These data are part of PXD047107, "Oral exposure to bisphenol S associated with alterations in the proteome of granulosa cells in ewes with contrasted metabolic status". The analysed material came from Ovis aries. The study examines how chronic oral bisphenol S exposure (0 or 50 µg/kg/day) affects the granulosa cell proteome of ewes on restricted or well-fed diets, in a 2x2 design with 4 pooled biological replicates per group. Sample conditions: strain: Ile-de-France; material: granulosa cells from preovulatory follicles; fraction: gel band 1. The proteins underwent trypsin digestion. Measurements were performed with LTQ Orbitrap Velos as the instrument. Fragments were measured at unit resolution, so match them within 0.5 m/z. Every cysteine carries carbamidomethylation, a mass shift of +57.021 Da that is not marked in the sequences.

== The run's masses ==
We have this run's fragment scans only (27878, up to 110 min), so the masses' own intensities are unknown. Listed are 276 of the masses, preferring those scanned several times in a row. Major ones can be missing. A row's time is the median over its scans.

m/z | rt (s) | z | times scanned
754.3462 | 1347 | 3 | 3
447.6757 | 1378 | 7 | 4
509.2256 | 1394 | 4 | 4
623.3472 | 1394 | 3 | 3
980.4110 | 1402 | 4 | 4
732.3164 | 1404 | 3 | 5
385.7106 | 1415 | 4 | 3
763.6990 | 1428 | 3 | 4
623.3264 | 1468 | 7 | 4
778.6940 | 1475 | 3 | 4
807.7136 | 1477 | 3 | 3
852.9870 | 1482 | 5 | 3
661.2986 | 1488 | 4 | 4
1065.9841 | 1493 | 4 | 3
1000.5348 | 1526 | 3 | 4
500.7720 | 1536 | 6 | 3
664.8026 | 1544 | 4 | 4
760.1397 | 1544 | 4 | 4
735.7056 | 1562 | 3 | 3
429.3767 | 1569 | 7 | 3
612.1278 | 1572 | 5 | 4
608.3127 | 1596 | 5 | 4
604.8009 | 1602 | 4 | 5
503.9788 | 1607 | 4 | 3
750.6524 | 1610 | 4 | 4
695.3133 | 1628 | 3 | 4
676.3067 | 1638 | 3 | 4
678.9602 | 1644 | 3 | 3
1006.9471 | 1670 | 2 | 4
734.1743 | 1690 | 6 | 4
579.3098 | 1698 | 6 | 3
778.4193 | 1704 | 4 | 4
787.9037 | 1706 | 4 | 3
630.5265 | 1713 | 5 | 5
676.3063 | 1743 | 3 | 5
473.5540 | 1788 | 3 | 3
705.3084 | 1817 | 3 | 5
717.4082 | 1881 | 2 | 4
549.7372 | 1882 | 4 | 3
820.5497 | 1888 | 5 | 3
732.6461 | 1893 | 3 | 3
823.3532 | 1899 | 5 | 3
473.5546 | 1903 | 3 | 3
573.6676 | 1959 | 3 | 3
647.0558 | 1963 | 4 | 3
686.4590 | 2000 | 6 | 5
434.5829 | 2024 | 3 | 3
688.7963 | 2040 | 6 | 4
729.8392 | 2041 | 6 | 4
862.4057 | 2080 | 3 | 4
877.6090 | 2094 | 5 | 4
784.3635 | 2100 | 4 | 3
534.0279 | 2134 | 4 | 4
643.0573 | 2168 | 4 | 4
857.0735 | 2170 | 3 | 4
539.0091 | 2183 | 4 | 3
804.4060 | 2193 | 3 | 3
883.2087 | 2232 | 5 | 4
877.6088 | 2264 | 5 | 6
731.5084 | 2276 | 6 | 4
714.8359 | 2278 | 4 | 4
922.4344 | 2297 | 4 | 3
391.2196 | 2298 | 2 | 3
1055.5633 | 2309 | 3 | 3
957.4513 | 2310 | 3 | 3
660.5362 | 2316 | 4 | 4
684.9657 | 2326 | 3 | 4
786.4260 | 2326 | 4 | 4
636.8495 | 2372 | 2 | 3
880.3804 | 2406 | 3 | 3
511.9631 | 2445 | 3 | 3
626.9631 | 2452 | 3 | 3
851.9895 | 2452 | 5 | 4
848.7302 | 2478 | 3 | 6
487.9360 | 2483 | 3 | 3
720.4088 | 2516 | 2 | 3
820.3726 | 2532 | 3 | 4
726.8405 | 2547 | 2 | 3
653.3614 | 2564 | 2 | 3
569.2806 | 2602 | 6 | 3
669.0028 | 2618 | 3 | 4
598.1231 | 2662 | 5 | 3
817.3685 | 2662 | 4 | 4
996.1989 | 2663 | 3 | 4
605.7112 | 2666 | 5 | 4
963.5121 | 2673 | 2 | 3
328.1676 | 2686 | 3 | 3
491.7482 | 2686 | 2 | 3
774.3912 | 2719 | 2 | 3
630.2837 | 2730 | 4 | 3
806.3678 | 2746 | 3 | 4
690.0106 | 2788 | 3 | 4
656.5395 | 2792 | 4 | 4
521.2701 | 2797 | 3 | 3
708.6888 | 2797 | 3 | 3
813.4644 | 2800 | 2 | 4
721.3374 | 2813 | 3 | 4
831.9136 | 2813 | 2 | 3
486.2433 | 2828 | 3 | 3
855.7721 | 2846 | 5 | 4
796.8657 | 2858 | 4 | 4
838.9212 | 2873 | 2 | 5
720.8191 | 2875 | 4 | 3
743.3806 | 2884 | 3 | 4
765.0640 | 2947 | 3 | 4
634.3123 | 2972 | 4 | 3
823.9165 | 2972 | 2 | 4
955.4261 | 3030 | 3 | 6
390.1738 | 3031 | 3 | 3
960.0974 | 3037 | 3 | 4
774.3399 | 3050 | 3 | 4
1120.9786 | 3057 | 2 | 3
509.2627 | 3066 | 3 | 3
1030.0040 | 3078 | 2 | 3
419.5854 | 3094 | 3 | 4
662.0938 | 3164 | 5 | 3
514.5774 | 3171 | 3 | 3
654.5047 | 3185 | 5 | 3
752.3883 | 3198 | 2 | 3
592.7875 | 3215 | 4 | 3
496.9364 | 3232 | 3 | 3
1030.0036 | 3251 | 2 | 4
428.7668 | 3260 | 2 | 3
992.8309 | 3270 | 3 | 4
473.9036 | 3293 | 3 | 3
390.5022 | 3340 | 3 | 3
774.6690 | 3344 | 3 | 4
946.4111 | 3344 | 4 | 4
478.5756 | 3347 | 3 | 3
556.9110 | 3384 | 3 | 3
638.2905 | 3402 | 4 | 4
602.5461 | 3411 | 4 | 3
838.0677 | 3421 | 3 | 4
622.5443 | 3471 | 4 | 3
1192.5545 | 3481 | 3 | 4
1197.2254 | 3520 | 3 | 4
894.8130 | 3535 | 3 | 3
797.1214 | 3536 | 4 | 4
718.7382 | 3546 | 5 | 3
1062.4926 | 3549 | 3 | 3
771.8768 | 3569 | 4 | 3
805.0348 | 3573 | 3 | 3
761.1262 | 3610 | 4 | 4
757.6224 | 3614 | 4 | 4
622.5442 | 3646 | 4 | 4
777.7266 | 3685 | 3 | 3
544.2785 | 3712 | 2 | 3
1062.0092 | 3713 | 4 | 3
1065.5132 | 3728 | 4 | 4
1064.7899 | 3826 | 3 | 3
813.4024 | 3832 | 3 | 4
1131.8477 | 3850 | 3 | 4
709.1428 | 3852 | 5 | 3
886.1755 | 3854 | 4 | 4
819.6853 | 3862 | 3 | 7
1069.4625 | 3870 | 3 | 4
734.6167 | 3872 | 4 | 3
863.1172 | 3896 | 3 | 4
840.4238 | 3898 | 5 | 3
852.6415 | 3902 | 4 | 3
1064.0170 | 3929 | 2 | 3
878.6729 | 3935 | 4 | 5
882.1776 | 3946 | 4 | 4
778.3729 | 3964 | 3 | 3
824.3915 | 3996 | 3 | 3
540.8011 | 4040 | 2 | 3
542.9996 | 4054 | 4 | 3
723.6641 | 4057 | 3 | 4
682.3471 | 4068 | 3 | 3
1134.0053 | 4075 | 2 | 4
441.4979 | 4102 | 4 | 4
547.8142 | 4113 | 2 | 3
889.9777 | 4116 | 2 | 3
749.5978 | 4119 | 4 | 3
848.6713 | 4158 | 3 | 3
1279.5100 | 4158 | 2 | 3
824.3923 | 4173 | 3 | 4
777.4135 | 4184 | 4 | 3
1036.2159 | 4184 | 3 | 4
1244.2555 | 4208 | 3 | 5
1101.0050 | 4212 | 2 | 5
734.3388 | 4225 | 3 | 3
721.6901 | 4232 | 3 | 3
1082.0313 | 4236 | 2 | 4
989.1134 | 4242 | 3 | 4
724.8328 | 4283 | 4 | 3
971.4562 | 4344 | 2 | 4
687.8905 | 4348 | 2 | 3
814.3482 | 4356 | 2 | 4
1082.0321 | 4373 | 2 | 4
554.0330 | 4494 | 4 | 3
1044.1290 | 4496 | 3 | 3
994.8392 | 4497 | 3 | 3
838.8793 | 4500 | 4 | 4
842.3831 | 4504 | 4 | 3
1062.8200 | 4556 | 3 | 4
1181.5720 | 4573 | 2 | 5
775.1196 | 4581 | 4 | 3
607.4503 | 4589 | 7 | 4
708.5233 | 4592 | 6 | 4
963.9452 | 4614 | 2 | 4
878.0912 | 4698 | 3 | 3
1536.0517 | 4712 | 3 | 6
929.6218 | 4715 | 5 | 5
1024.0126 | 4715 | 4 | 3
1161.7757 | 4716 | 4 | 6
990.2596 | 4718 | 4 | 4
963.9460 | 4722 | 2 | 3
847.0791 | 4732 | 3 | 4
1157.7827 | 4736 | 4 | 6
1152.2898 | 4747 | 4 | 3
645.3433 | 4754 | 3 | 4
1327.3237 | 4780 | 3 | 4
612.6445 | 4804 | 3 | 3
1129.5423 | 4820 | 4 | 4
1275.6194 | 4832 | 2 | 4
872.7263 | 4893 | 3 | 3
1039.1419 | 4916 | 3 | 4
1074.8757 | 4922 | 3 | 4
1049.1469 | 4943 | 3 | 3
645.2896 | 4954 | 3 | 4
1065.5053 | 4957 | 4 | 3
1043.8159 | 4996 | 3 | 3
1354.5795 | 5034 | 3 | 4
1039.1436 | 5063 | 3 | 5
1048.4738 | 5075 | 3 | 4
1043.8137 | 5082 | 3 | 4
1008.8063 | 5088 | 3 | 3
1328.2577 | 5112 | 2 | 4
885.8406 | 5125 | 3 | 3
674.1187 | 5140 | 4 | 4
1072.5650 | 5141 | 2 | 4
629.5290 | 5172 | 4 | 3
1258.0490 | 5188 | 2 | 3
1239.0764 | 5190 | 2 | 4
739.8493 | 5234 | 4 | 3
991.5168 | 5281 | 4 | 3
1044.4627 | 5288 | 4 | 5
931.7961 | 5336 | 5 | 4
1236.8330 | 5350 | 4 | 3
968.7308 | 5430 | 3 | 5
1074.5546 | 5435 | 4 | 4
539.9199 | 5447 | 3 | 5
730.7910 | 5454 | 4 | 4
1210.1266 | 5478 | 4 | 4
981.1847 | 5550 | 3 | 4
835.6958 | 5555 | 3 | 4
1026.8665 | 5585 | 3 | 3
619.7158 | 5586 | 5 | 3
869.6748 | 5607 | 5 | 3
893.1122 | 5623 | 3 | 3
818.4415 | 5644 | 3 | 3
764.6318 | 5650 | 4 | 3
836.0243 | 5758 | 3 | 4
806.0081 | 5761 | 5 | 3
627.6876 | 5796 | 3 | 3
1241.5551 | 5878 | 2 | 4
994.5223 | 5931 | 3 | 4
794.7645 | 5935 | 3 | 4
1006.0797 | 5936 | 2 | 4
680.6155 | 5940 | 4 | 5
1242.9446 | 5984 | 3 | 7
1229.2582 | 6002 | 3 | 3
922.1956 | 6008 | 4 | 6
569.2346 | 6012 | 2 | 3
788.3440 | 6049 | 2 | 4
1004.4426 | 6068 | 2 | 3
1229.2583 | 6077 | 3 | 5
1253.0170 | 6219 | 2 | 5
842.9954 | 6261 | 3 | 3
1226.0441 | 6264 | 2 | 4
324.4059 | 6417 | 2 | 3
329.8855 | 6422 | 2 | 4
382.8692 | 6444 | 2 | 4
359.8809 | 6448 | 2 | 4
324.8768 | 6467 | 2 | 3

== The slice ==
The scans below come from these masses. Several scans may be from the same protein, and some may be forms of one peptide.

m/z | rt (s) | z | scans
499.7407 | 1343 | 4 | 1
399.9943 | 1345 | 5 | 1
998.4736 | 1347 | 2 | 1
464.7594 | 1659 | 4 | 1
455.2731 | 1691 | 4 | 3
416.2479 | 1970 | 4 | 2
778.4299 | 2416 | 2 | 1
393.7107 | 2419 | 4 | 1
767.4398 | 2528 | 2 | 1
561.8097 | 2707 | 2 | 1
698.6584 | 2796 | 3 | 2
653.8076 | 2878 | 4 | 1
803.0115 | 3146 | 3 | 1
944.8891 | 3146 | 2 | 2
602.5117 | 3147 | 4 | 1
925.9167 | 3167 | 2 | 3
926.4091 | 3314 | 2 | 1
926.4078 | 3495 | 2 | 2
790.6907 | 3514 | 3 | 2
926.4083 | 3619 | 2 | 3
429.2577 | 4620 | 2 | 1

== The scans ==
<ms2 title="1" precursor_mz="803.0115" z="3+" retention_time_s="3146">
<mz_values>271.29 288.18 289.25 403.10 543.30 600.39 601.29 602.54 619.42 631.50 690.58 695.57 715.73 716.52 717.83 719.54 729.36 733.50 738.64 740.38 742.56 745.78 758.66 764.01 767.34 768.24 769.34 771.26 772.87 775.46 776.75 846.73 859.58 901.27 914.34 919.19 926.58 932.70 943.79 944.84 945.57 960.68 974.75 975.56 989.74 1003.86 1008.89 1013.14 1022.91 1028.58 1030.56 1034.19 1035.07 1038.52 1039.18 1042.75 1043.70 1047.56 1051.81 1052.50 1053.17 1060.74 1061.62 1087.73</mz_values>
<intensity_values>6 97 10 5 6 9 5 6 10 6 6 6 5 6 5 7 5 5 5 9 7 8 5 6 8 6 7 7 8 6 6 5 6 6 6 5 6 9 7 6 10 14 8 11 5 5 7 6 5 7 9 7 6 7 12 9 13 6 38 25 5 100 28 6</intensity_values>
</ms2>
First choice: GDFAKANNNDNTFNQVSEDLR + a calcium ion in place of two protons (+37.947 Da) (site open), high
Interpreted peaks:
- y2, 288.18
- b10²⁺, 543.30
- b11²⁺, 600.39
- y5, 619.42
- y12²⁺, 738.64
- y19³⁺, 745.78
- b9, 932.70
- y8, 960.68
- b19-H2O²⁺, 1051.81
- b19²⁺, 1060.74

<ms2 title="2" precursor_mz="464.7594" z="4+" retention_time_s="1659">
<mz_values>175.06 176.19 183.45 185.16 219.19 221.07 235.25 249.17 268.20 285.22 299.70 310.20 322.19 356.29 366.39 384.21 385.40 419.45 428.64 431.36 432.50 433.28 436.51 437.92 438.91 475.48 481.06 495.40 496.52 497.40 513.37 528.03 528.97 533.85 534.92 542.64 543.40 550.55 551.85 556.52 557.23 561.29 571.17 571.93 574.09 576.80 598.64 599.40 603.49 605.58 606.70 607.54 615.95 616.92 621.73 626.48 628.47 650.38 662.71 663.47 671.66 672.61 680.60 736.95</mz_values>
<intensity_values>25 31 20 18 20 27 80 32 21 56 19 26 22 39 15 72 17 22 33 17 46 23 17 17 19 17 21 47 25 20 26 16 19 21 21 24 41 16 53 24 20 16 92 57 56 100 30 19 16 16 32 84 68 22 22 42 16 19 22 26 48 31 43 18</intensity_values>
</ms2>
First choice: no confident match

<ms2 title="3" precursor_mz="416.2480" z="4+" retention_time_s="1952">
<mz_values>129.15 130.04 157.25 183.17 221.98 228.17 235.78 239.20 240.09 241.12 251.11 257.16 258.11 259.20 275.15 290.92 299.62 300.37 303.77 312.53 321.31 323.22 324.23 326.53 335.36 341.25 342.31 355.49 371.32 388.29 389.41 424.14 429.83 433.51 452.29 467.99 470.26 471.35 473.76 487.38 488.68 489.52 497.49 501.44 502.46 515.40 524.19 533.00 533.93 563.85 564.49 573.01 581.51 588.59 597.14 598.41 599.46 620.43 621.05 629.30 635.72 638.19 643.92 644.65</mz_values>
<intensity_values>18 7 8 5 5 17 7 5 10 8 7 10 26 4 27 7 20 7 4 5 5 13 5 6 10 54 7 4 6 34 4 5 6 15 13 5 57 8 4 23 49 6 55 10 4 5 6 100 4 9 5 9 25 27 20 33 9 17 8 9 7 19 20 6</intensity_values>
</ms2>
First choice: KVIEQAQHINLLQK, very high
Interpreted peaks:
- b2, 228.17
- y2-H2O, 257.16
- y2-NH3, 258.11
- y2, 275.15
- b3-H2O, 323.22
- b6²⁺, 335.36
- b3, 341.25
- y3, 388.29
- y3+i, 389.41
- y7²⁺, 433.51
- b4-H2O, 452.29
- b4, 470.26
- b4+i, 471.35
- y8²⁺, 497.49
- y4, 501.44
- y4+i, 502.46
- y9²⁺, 533.00
- b10²⁺, 581.51
- y10²⁺, 597.14
- b5, 598.41
- b5+i, 599.46
- b11²⁺, 638.19

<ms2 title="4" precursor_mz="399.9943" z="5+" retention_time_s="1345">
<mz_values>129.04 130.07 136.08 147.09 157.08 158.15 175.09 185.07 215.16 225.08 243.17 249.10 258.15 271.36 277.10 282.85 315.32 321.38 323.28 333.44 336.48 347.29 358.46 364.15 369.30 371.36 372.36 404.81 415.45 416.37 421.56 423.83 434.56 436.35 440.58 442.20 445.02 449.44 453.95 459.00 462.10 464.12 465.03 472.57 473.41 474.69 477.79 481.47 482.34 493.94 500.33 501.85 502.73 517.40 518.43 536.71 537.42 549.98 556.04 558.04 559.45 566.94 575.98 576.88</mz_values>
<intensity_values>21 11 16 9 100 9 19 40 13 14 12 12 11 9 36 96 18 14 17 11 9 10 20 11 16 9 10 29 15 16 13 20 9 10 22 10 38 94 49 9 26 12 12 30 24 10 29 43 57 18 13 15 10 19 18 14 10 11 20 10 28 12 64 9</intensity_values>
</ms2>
First choice: none found

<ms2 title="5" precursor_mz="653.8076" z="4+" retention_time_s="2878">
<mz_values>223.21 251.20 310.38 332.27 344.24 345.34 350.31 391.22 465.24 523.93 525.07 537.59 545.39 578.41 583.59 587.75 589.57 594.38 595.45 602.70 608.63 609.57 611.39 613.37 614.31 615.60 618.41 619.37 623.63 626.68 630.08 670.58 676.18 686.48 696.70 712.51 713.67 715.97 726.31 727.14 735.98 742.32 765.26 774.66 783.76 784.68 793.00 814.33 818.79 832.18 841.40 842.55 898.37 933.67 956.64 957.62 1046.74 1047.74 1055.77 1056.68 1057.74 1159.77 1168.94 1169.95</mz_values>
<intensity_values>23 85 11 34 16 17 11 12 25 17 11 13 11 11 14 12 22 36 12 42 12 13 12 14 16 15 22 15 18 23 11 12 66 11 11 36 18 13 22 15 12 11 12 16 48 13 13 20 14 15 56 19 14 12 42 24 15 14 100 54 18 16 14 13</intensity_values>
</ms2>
First choice: GDFAKANNNDNTFNQVSEDLRSR, high
Interpreted peaks:
- b4, 391.22
- y9²⁺, 545.39
- y10²⁺, 602.70
- y11²⁺, 676.18
- y12²⁺, 726.31
- y20³⁺, 765.26
- y13²⁺, 783.76
- y21³⁺, 814.33
- y15²⁺, 898.37

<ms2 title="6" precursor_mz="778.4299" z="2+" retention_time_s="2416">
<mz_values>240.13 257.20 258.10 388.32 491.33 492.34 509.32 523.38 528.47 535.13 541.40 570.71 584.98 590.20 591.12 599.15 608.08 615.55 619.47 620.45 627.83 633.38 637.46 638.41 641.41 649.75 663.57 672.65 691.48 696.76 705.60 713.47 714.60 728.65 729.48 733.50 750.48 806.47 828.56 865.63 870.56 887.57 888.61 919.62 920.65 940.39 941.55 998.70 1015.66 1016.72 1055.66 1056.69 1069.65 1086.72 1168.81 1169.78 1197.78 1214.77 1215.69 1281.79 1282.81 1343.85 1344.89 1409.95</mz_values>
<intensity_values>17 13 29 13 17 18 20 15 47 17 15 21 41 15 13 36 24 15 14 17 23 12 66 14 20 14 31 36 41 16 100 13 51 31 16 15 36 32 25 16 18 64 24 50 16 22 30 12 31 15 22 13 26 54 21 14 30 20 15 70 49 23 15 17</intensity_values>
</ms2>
First choice: no peptide assigned

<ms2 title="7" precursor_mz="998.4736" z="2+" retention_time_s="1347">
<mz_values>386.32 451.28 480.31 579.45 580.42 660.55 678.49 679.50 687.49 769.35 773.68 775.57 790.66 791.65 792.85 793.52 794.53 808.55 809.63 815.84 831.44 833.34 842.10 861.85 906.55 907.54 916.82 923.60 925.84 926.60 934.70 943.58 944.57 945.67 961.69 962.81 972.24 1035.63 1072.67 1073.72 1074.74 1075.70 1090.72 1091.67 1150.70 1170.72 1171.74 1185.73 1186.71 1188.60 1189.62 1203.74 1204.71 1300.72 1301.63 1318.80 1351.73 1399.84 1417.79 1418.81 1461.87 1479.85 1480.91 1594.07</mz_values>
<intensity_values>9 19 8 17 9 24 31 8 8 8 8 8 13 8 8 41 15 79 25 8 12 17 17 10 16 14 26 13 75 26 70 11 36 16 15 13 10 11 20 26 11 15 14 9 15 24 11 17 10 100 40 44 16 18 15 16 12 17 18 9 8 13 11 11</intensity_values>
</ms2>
First choice: ALEHKVDLEDYKNQQK with a calcium ion in place of two protons (+37.947 Da); the site is not settled, high
Interpreted peaks:
- y3-NH3, 386.32
- b4, 451.28
- b5, 579.45
- b6-H2O, 660.55
- b6, 678.49
- b6+i, 679.50
- y12²⁺, 773.68
- b7-H2O, 775.57
- b7, 793.52
- b7+i, 794.53
- y6, 808.55
- y6+i, 809.63
- y13²⁺, 842.10
- b8 or y14²⁺, 906.55
- b15²⁺, 925.84
- y7-H2O, 943.58
- b9, 1035.63
- b10, 1188.60
- b10+i, 1189.62
- y9, 1203.74
- y9+i, 1204.71
- y10, 1318.80
- b11, 1351.73
- y11, 1417.79
- y11+i, 1418.81
- b12-H2O, 1461.87
- b12, 1479.85
- b12+i, 1480.91

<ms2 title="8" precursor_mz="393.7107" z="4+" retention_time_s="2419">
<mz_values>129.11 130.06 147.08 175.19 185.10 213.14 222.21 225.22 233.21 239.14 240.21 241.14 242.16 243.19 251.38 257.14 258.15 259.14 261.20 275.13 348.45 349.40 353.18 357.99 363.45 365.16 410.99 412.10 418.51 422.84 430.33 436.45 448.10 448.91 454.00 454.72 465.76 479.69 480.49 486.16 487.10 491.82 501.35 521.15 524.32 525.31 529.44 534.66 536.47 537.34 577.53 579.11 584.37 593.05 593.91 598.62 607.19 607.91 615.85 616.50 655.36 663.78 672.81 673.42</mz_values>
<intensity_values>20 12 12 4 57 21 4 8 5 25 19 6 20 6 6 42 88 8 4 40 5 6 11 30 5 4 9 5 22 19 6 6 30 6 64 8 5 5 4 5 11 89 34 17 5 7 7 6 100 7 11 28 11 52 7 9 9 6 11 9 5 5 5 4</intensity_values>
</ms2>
Against scan 3, this peptide measures about 90.15 Da lighter. Recurring here: that scan's y2 and y4. Shifted by that mass, divided by the ion's charge: that scan's b10²⁺ to 536.47 (b9²⁺ here), b11²⁺ to 593.05 (b10²⁺ here).
First choice: VIEQAQHINLLQK + a calcium ion in place of two protons (+37.947 Da) (site open), high
Interpreted peaks:
- y1-H2O, 129.11
- y1, 147.08
- a2, 185.10
- b2, 213.14
- y2-H2O, 257.14
- y2-NH3, 258.15
- y2, 275.13
- b7²⁺, 422.84
- y11³⁺, 454.00
- y12³⁺, 491.82
- y4, 501.35
- b9²⁺, 536.47
- b5, 579.11
- b10²⁺, 593.05

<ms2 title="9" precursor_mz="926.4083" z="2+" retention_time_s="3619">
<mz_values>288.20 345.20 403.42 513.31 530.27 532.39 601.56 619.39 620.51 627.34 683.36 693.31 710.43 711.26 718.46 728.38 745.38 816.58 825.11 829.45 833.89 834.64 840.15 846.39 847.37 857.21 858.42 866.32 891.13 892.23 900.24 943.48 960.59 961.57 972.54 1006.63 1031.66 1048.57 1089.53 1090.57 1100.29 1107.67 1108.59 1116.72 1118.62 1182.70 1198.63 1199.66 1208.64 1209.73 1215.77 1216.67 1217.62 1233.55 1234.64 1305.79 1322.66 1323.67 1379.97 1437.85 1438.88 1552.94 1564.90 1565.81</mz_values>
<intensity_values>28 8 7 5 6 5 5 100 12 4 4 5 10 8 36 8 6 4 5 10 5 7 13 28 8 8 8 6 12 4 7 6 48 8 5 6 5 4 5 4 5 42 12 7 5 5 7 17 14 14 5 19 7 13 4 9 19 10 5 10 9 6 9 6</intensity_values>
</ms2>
First choice: ANN(+0.98)NDNTFNQVSEDLR, low; else ANNN(+0.98)DNTFNQVSEDLR, very low; else AN(+0.98)NNDNTFNQVSEDLR, very low
Interpreted peaks (first sequence):
- y2, 288.20
- y3, 403.42
- b5-NH3, 513.31
- b5, 530.27
- y4, 532.39
- y5, 619.39
- y5+i, 620.51
- b6-NH3, 627.34
- y12-H2O²⁺, 710.43
- y6, 718.46
- b7-NH3, 728.38
- b7, 745.38
- y7-NH3, 829.45
- y14²⁺, 833.89
- y7, 846.39
- y7+i, 847.37
- y15²⁺, 891.13
- y8-NH3, 943.48
- y8, 960.59
- y8+i, 961.57
- y9-H2O, 1089.53
- y9, 1107.67
- y9+i, 1108.59
- y10, 1208.64
- b11-NH3, 1216.67
- b11-NH3+i, 1217.62
- b11, 1233.55
- b11+i, 1234.64
- y11, 1322.66
- y11+i, 1323.67
- y12, 1437.85
- y12+i, 1438.88

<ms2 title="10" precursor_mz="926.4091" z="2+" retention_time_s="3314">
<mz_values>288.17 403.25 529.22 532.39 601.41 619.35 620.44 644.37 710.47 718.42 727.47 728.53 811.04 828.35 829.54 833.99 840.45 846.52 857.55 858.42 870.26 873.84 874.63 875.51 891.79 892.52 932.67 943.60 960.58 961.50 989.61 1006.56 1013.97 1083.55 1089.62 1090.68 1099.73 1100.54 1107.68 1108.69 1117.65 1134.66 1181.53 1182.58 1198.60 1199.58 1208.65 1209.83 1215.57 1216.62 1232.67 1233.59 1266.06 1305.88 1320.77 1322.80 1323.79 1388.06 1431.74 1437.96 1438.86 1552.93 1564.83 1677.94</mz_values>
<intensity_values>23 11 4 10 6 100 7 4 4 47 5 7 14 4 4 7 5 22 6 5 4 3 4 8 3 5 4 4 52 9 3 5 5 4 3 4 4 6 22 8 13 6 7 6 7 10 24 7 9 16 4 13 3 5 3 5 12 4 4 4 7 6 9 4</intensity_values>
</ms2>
Relative to scan 1, this peptide measures about 555.21 Da lighter. The peaks in common include scan 1's y2, y5 and y8.
First choice: ANNNDN(+0.98)TFNQVSEDLR, high; else ANNN(+0.98)DNTFNQVSEDLR, very low
Interpreted peaks (first sequence):
- y2, 288.17
- y3, 403.25
- b5, 529.22
- y4, 532.39
- y5-H2O, 601.41
- y5, 619.35
- y5+i, 620.44
- b6, 644.37
- y6, 718.42
- b7-H2O, 727.47
- y7-NH3, 829.54
- y14²⁺, 833.99
- y7, 846.52
- b8-NH3, 875.51
- b8, 892.52
- y8-NH3, 943.60
- y8, 960.58
- y8+i, 961.50
- b9, 1006.56
- y9-H2O, 1089.62
- y9-NH3, 1090.68
- y9, 1107.68
- y9+i, 1108.69
- b10, 1134.66
- y10, 1208.65
- y10+i, 1209.83
- b11-H2O, 1215.57
- b11-NH3, 1216.62
- b11, 1233.59
- b12, 1320.77
- y11, 1323.79
- b13-H2O, 1431.74
- y12, 1438.86
- b14, 1564.83

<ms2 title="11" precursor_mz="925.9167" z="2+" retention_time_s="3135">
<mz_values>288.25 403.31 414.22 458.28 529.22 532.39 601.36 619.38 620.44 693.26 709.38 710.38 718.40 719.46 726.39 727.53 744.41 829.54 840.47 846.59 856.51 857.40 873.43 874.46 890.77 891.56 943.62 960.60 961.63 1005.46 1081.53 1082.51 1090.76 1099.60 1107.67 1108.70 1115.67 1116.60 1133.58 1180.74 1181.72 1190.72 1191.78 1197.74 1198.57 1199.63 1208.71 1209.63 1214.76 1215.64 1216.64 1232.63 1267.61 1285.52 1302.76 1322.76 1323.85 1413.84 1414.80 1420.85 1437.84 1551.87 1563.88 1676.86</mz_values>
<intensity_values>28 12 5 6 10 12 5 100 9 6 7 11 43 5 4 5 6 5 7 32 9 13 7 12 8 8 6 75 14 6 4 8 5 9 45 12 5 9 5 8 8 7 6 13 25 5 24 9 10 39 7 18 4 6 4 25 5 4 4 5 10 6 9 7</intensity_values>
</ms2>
Compared with scan 10, this peptide measures about 0.98 Da lighter. The peaks in common include that scan's y3, y4, y5, y6, y7, y8, y9 and y10.
First choice: ANNNDNTFNQVSEDLR, very high
Interpreted peaks:
- y2, 288.25
- y3, 403.31
- b4, 414.22
- b5, 529.22
- y4, 532.39
- y5-H2O, 601.36
- y5, 619.38
- y5+i, 620.44
- y6, 718.40
- b7-H2O, 726.39
- b7, 744.41
- y7-NH3, 829.54
- y7, 846.59
- b8-H2O, 873.43
- b8-NH3, 874.46
- b8, 891.56
- y8-NH3, 943.62
- y8, 960.60
- y8+i, 961.63
- b9, 1005.46
- y9-NH3, 1090.76
- y9, 1107.67
- y9+i, 1108.70
- b10-H2O, 1115.67
- b10-NH3, 1116.60
- b10, 1133.58
- y10-H2O, 1190.72
- y10-H2O+i, 1191.78
- y10, 1208.71
- y10+i, 1209.63
- b11-H2O, 1214.76
- b11-NH3, 1215.64
- b11-NH3+i, 1216.64
- b11, 1232.63
- b12-NH3, 1302.76
- y11, 1322.76
- y11+i, 1323.85
- y12, 1437.84
- y13, 1551.87
- b14, 1563.88
- b15, 1676.86

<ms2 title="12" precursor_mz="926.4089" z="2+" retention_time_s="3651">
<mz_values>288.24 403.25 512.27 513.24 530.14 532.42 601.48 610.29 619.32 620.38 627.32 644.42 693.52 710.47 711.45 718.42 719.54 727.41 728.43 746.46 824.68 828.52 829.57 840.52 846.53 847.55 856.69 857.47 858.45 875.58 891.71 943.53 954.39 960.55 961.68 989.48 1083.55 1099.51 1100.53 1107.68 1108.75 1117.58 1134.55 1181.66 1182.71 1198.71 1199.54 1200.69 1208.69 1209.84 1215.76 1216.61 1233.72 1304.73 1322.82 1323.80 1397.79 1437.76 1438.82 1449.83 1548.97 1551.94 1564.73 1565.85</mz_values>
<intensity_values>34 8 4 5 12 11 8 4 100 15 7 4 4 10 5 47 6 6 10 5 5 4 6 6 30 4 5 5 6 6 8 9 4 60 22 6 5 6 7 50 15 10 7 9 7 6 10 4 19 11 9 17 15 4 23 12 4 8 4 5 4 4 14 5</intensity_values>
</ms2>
First choice: AN(+0.98)NNDNTFNQVSEDLR, low; else ANN(+0.98)NDNTFNQVSEDLR, low; else ANNN(+0.98)DNTFNQVSEDLR, very low
Interpreted peaks (first sequence):
- y2, 288.24
- y3, 403.25
- b5-H2O, 512.27
- b5-NH3, 513.24
- b5, 530.14
- y4, 532.42
- y5-H2O, 601.48
- y5, 619.32
- y5+i, 620.38
- b6-NH3, 627.32
- b6, 644.42
- y12-H2O²⁺, 710.47
- y6, 718.42
- b7-H2O, 727.41
- b7-NH3, 728.43
- y7-H2O, 828.52
- y7-NH3, 829.57
- y7, 846.53
- y7+i, 847.55
- b8-NH3, 875.58
- y8-NH3, 943.53
- y8, 960.55
- y8+i, 961.68
- b9-NH3, 989.48
- y9, 1107.68
- y9+i, 1108.75
- b10-NH3, 1117.58
- b10, 1134.55
- y10, 1208.69
- y10+i, 1209.84
- b11-H2O, 1215.76
- b11-NH3, 1216.61
- b11, 1233.72
- y11-H2O, 1304.73
- y11, 1322.82
- y11+i, 1323.80
- y12, 1437.76
- y12+i, 1438.82
- b13, 1449.83
- y13, 1551.94
- b14, 1564.73
- b14+i, 1565.85

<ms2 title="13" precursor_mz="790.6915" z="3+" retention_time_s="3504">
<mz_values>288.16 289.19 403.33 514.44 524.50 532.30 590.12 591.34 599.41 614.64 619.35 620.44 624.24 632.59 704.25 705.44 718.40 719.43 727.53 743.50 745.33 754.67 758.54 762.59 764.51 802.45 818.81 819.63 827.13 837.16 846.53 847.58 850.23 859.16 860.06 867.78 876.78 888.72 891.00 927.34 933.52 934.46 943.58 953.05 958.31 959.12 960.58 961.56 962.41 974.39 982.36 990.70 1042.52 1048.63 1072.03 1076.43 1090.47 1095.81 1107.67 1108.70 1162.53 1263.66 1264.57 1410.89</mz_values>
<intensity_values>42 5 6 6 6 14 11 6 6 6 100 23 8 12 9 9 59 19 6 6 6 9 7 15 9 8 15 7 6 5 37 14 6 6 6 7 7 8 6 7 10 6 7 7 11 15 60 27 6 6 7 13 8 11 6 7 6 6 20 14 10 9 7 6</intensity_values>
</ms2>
First choice: GDFAKANN(+0.98)NDNTFNQVSEDLR, low; else GDFAKANNN(+0.98)DNTFNQVSEDLR, very low; else GDFAKAN(+0.98)NNDNTFNQVSEDLR, very low
Interpreted peaks (first sequence):
- y2, 288.16
- y3, 403.33
- y4-H2O, 514.44
- y4, 532.30
- b6, 590.12
- y5, 619.35
- y5+i, 620.44
- b12²⁺, 632.59
- b7, 704.25
- y6, 718.40
- b8-NH3, 802.45
- b15²⁺, 827.13
- y7, 846.53
- y7+i, 847.58
- b16²⁺, 876.78
- y15²⁺, 891.00
- b9, 933.52
- b9+i, 934.46
- y8-NH3, 943.58
- y8, 960.58
- y8+i, 961.56
- y17²⁺, 990.70
- b10, 1048.63
- y9, 1107.67
- y9+i, 1108.70
- b11, 1162.53
- b12, 1263.66
- b12+i, 1264.57

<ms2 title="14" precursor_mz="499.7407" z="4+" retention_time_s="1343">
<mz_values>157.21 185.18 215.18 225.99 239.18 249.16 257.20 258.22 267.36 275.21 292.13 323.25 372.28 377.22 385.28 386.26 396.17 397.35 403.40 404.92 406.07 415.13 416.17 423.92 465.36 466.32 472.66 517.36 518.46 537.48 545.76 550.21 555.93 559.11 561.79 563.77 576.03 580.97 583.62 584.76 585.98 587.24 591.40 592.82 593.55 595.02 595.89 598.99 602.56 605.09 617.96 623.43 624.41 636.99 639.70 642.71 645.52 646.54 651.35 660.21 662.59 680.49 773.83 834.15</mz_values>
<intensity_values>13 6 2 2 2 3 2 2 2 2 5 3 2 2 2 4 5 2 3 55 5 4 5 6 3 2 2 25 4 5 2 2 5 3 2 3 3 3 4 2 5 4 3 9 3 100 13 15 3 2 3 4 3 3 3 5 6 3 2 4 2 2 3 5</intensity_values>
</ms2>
First choice: unassigned

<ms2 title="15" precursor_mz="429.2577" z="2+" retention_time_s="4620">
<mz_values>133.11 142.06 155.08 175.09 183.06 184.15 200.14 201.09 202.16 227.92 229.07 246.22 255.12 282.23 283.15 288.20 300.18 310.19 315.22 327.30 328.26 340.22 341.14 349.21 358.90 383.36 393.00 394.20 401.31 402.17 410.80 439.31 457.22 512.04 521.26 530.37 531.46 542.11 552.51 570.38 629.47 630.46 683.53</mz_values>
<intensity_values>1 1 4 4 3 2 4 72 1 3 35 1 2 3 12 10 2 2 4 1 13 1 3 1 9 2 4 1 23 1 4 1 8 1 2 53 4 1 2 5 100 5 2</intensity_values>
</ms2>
First choice: N(+0.98)IVEILR, very high
Interpreted peaks:
- y1, 175.09
- a2, 201.09
- b2, 229.07
- y2, 288.20
- a3, 300.18
- b3-H2O, 310.19
- y5²⁺, 315.22
- b3, 328.26
- y3, 401.31
- y3+i, 402.17
- b4, 457.22
- y4, 530.37
- y4+i, 531.46
- b5, 570.38
- y5, 629.47
- y5+i, 630.46
- b6, 683.53

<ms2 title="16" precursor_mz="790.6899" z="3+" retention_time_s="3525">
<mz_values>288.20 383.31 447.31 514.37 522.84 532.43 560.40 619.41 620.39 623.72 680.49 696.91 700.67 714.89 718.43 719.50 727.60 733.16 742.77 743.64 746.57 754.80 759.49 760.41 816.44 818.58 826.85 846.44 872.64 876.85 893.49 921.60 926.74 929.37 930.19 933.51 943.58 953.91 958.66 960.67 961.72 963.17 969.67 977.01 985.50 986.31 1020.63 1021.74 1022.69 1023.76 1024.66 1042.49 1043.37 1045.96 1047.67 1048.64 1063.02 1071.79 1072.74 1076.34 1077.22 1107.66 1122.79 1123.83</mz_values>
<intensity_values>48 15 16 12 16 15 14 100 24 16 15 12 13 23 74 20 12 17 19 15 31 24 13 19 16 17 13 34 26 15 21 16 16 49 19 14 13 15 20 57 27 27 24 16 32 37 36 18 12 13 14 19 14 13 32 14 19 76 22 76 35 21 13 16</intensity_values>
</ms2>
First choice: GDFAKANNN(+0.98)DNTFNQVSEDLR, low; else GDFAKANN(+0.98)NDNTFNQVSEDLR, very low; else GDFAKAN(+0.98)NNDNTFNQVSEDLR, very low; else GDFAKANNNDN(+0.98)TFNQVSEDLR, very low
Interpreted peaks (first sequence):
- y2, 288.20
- y4-H2O, 514.37
- y4, 532.43
- y5, 619.41
- y5+i, 620.39
- y6, 718.43
- b15²⁺, 826.85
- y7, 846.44
- b16²⁺, 876.85
- y16²⁺, 926.74
- b9, 933.51
- y8, 960.67
- y8+i, 961.72
- y9, 1107.66

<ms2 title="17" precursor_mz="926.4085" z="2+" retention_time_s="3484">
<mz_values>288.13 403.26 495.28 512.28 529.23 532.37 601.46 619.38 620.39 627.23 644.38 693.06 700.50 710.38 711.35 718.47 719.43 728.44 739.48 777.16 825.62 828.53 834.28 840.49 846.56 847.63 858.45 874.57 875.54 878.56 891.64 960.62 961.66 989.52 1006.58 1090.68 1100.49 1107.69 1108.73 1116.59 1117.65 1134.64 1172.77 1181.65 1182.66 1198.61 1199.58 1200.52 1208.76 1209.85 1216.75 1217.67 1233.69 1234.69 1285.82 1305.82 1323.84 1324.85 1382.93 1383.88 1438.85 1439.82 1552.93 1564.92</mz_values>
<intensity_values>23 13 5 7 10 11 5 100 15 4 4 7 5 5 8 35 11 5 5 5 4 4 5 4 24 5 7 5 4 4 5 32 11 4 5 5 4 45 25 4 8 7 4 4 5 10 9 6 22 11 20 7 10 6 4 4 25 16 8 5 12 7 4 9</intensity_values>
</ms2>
The same precursor as scan 10, but 3 min later. Recurring here: scan 10's y6, y7, y8, y9, y10, y11, y12 and y14²⁺.
First choice: ANNNDN(+0.98)TFNQVSEDLR, high
Interpreted peaks:
- y2, 288.13
- y3, 403.26
- b5-NH3, 512.28
- b5, 529.23
- y4, 532.37
- y5-H2O, 601.46
- y5, 619.38
- y5+i, 620.39
- b6-NH3, 627.23
- b6, 644.38
- y6-H2O, 700.50
- y6, 718.47
- y6+i, 719.43
- b7-NH3, 728.44
- y13²⁺, 777.16
- y7-H2O, 828.53
- y14²⁺, 834.28
- y7, 846.56
- y7+i, 847.63
- b8-H2O, 874.57
- y8, 960.62
- y8+i, 961.66
- b9-NH3, 989.52
- b9, 1006.58
- y9-NH3, 1090.68
- y9, 1107.69
- y9+i, 1108.73
- b10-H2O, 1116.59
- b10-NH3, 1117.65
- b10, 1134.64
- y10, 1208.76
- y10+i, 1209.85
- b11-NH3, 1216.75
- b11-NH3+i, 1217.67
- b11, 1233.69
- b11+i, 1234.69
- y11-H2O, 1305.82
- y11, 1323.84
- y11+i, 1324.85
- y12, 1438.85
- y12+i, 1439.82
- y13, 1552.93
- b14, 1564.92

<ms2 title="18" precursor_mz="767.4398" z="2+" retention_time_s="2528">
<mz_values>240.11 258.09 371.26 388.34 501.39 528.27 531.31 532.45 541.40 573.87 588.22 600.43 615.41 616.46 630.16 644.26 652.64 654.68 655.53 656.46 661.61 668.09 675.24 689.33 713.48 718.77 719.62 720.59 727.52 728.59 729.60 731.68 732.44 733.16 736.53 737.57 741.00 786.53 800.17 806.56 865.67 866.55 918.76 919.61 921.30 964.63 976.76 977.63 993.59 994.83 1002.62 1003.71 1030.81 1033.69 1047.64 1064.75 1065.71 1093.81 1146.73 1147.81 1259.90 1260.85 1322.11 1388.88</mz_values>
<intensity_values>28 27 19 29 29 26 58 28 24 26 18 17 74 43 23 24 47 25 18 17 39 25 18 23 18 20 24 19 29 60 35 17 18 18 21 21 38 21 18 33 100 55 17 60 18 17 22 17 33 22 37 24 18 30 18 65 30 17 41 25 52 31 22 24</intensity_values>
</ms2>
First choice: VIEQAQHINLLQK, very high
Interpreted peaks:
- y3-NH3, 371.26
- y3, 388.34
- y4, 501.39
- b5, 541.40
- y5, 615.41
- y11²⁺, 661.61
- y6, 728.59
- y6+i, 729.60
- b7, 806.56
- y7, 865.67
- y7+i, 866.55
- b8, 919.61
- y8, 993.59
- b9, 1033.69
- y9, 1064.75
- y9+i, 1065.71
- b10, 1146.73
- b10+i, 1147.81
- b11, 1259.90
- b11+i, 1260.85

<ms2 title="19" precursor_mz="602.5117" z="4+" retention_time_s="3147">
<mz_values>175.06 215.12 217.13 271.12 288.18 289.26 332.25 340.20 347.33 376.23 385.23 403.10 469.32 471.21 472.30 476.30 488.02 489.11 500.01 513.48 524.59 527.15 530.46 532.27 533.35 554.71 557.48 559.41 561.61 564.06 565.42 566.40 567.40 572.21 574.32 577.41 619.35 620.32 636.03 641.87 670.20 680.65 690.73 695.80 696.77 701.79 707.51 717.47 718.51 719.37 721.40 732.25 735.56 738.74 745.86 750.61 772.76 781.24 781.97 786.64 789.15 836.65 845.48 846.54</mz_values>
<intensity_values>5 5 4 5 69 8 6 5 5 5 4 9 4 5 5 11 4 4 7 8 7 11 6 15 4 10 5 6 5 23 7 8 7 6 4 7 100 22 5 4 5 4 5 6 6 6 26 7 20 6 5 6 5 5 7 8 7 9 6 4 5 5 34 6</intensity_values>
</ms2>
First choice: no peptide assigned

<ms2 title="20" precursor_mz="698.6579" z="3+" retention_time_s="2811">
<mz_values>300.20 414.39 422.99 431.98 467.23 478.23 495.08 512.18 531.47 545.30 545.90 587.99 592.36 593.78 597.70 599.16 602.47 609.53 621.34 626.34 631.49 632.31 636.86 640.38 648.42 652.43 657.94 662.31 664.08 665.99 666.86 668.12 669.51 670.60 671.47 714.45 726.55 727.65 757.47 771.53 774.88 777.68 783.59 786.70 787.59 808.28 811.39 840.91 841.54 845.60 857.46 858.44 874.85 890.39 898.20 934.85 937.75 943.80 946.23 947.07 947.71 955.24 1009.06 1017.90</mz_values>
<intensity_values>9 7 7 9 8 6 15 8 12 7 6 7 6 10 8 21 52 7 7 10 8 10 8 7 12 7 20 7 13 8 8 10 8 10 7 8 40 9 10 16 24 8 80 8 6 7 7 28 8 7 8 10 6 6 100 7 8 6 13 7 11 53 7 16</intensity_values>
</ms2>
Against scan 5, the neutral mass is about 518.25 Da lighter. The peaks in common include scan 5's y9²⁺, y10²⁺, y12²⁺, y13²⁺ and y15²⁺.
First choice: ANNNDNTFNQVSEDLRSR, very high
Interpreted peaks:
- b3, 300.20
- y7²⁺, 431.98
- b5-NH3, 512.18
- y4, 531.47
- y9²⁺, 545.30
- y15³⁺, 599.16
- y10²⁺, 602.47
- y11-H2O²⁺, 666.86
- y12²⁺, 726.55
- y6-H2O, 757.47
- y13²⁺, 783.59
- y14²⁺, 840.91
- y15²⁺, 898.20
- y16²⁺, 955.24

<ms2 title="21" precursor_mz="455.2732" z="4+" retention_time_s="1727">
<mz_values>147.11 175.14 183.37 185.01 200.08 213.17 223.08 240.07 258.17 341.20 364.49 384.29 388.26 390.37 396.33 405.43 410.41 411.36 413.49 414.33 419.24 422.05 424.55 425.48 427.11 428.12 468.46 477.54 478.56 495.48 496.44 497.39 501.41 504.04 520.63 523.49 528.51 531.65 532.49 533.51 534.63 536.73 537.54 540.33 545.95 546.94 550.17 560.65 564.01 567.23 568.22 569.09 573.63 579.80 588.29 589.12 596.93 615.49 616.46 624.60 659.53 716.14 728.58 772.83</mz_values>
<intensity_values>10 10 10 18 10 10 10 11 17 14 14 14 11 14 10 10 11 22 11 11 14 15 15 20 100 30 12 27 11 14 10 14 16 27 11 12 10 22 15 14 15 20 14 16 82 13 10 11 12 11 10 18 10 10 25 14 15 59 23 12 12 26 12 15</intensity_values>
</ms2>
Against scan 3, this peptide measures about 156.10 Da heavier. The peaks in common include scan 3's y3, y4 and y10²⁺. Shifted by that mass, divided by the ion's charge: that scan's b2 to 384.29 (b3 here), b6²⁺ to 413.49 (b7²⁺ here), b10²⁺ to 659.53 (b11²⁺ here), b11²⁺ to 716.14 (b12²⁺ here).
First choice: RKVIEQAQHINLLQK, very high
Interpreted peaks:
- y1, 147.11
- b3, 384.29
- y3, 388.26
- b7²⁺, 413.49
- b8²⁺, 477.54
- b4 or y8²⁺, 497.39
- y4, 501.41
- b9²⁺, 545.95
- y10²⁺, 596.93
- y5, 615.49
- y5+i, 616.46
- b11²⁺, 659.53
- b12²⁺, 716.14
- y6, 728.58

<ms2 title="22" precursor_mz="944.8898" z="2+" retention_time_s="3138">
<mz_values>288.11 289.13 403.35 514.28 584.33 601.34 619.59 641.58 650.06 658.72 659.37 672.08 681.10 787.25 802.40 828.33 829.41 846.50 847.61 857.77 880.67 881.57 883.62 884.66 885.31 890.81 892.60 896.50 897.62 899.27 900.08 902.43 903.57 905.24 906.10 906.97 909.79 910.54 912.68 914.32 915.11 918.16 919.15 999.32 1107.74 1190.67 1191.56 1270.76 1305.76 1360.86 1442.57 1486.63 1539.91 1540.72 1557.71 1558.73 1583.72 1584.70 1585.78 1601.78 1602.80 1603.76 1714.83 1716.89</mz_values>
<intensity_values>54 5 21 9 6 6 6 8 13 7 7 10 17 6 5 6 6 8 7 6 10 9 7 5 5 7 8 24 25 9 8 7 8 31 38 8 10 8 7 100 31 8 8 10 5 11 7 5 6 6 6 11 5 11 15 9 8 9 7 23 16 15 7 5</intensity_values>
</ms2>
Compared with scan 11, the neutral mass is about 37.95 Da heavier. Shared peaks include scan 11's y2, y3, y5, y7 and y9. Shifted by that mass: that scan's b11 to 1270.76, b14 to 1601.78, b15 to 1714.83.
First choice: ANNNDNTFNQVSEDLR + a calcium ion in place of two protons (+37.947 Da) (site open), high
Interpreted peaks:
- y2, 288.11
- y3, 403.35
- y4-H2O, 514.28
- y5-H2O, 601.34
- y5, 619.59
- b6, 681.10
- y7, 846.50
- y15²⁺, 909.79
- y9, 1107.74
- y10-H2O, 1190.67
- b11, 1270.76
- y11-NH3, 1305.76
- b13, 1486.63
- b14-H2O, 1583.72
- b14-NH3, 1584.70
- b14-NH3+i, 1585.78
- b14, 1601.78
- b14+i, 1602.80
- b15, 1714.83

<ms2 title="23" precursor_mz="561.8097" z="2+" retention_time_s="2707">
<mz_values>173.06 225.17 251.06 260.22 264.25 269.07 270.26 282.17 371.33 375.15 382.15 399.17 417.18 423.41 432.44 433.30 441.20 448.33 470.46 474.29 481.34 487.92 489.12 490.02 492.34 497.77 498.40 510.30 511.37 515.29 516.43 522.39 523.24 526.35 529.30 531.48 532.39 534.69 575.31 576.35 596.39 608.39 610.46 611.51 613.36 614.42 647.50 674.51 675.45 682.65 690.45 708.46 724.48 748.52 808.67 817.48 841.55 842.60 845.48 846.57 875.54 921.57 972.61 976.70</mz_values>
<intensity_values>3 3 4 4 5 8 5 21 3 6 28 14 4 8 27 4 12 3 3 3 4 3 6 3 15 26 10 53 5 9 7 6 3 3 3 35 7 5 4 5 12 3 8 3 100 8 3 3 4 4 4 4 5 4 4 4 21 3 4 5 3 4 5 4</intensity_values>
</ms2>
First choice: unassigned

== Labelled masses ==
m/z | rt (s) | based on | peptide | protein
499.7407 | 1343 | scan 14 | no label | -
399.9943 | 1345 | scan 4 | no label | -
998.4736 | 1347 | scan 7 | ALEHKVDLEDYKNQQK plus a calcium ion in place of two protons (+37.947 Da), site not determined | FGA
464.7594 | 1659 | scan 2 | no label | -
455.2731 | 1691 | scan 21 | RKVIEQAQHINLLQK | FGA
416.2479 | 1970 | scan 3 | KVIEQAQHINLLQK | FGA
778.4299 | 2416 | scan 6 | no label | -
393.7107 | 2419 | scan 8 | VIEQAQHINLLQK plus a calcium ion in place of two protons (+37.947 Da), site not determined | FGA
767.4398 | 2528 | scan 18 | VIEQAQHINLLQK | FGA
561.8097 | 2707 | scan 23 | no label | -
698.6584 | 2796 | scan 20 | ANNNDNTFNQVSEDLRSR | FGA
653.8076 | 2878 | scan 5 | GDFAKANNNDNTFNQVSEDLRSR | FGA
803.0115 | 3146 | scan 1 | GDFAKANNNDNTFNQVSEDLR, carrying a calcium ion in place of two protons (+37.947 Da) at an undetermined site | FGA
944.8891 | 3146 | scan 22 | ANNNDNTFNQVSEDLR + a calcium ion in place of two protons (+37.947 Da) (site open) | FGA
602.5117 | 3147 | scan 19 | no label | -
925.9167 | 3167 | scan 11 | ANNNDNTFNQVSEDLR | FGA
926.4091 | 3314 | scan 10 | ANNNDN(+0.98)TFNQVSEDLR (site uncertain) | FGA
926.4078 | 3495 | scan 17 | ANNNDN(+0.98)TFNQVSEDLR | FGA
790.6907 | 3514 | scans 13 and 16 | GDFAKANN(+0.98)NDNTFNQVSEDLR (site uncertain) | FGA
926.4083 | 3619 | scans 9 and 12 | AN(+0.98)NNDNTFNQVSEDLR (site uncertain) | FGA
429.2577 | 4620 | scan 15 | N(+0.98)IVEILR | FGA

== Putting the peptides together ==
- Scans 1, 3, 5, 7, 8, 9, 10, 11, 12, 13, 15, 16, 17, 18, 20, 21 and 22: 9 peptides of Fibrinogen alpha chain (FGA, A0AC11E6W8). These scans cover residues 137-166, 172-186 and 216-231 of its 864 residues.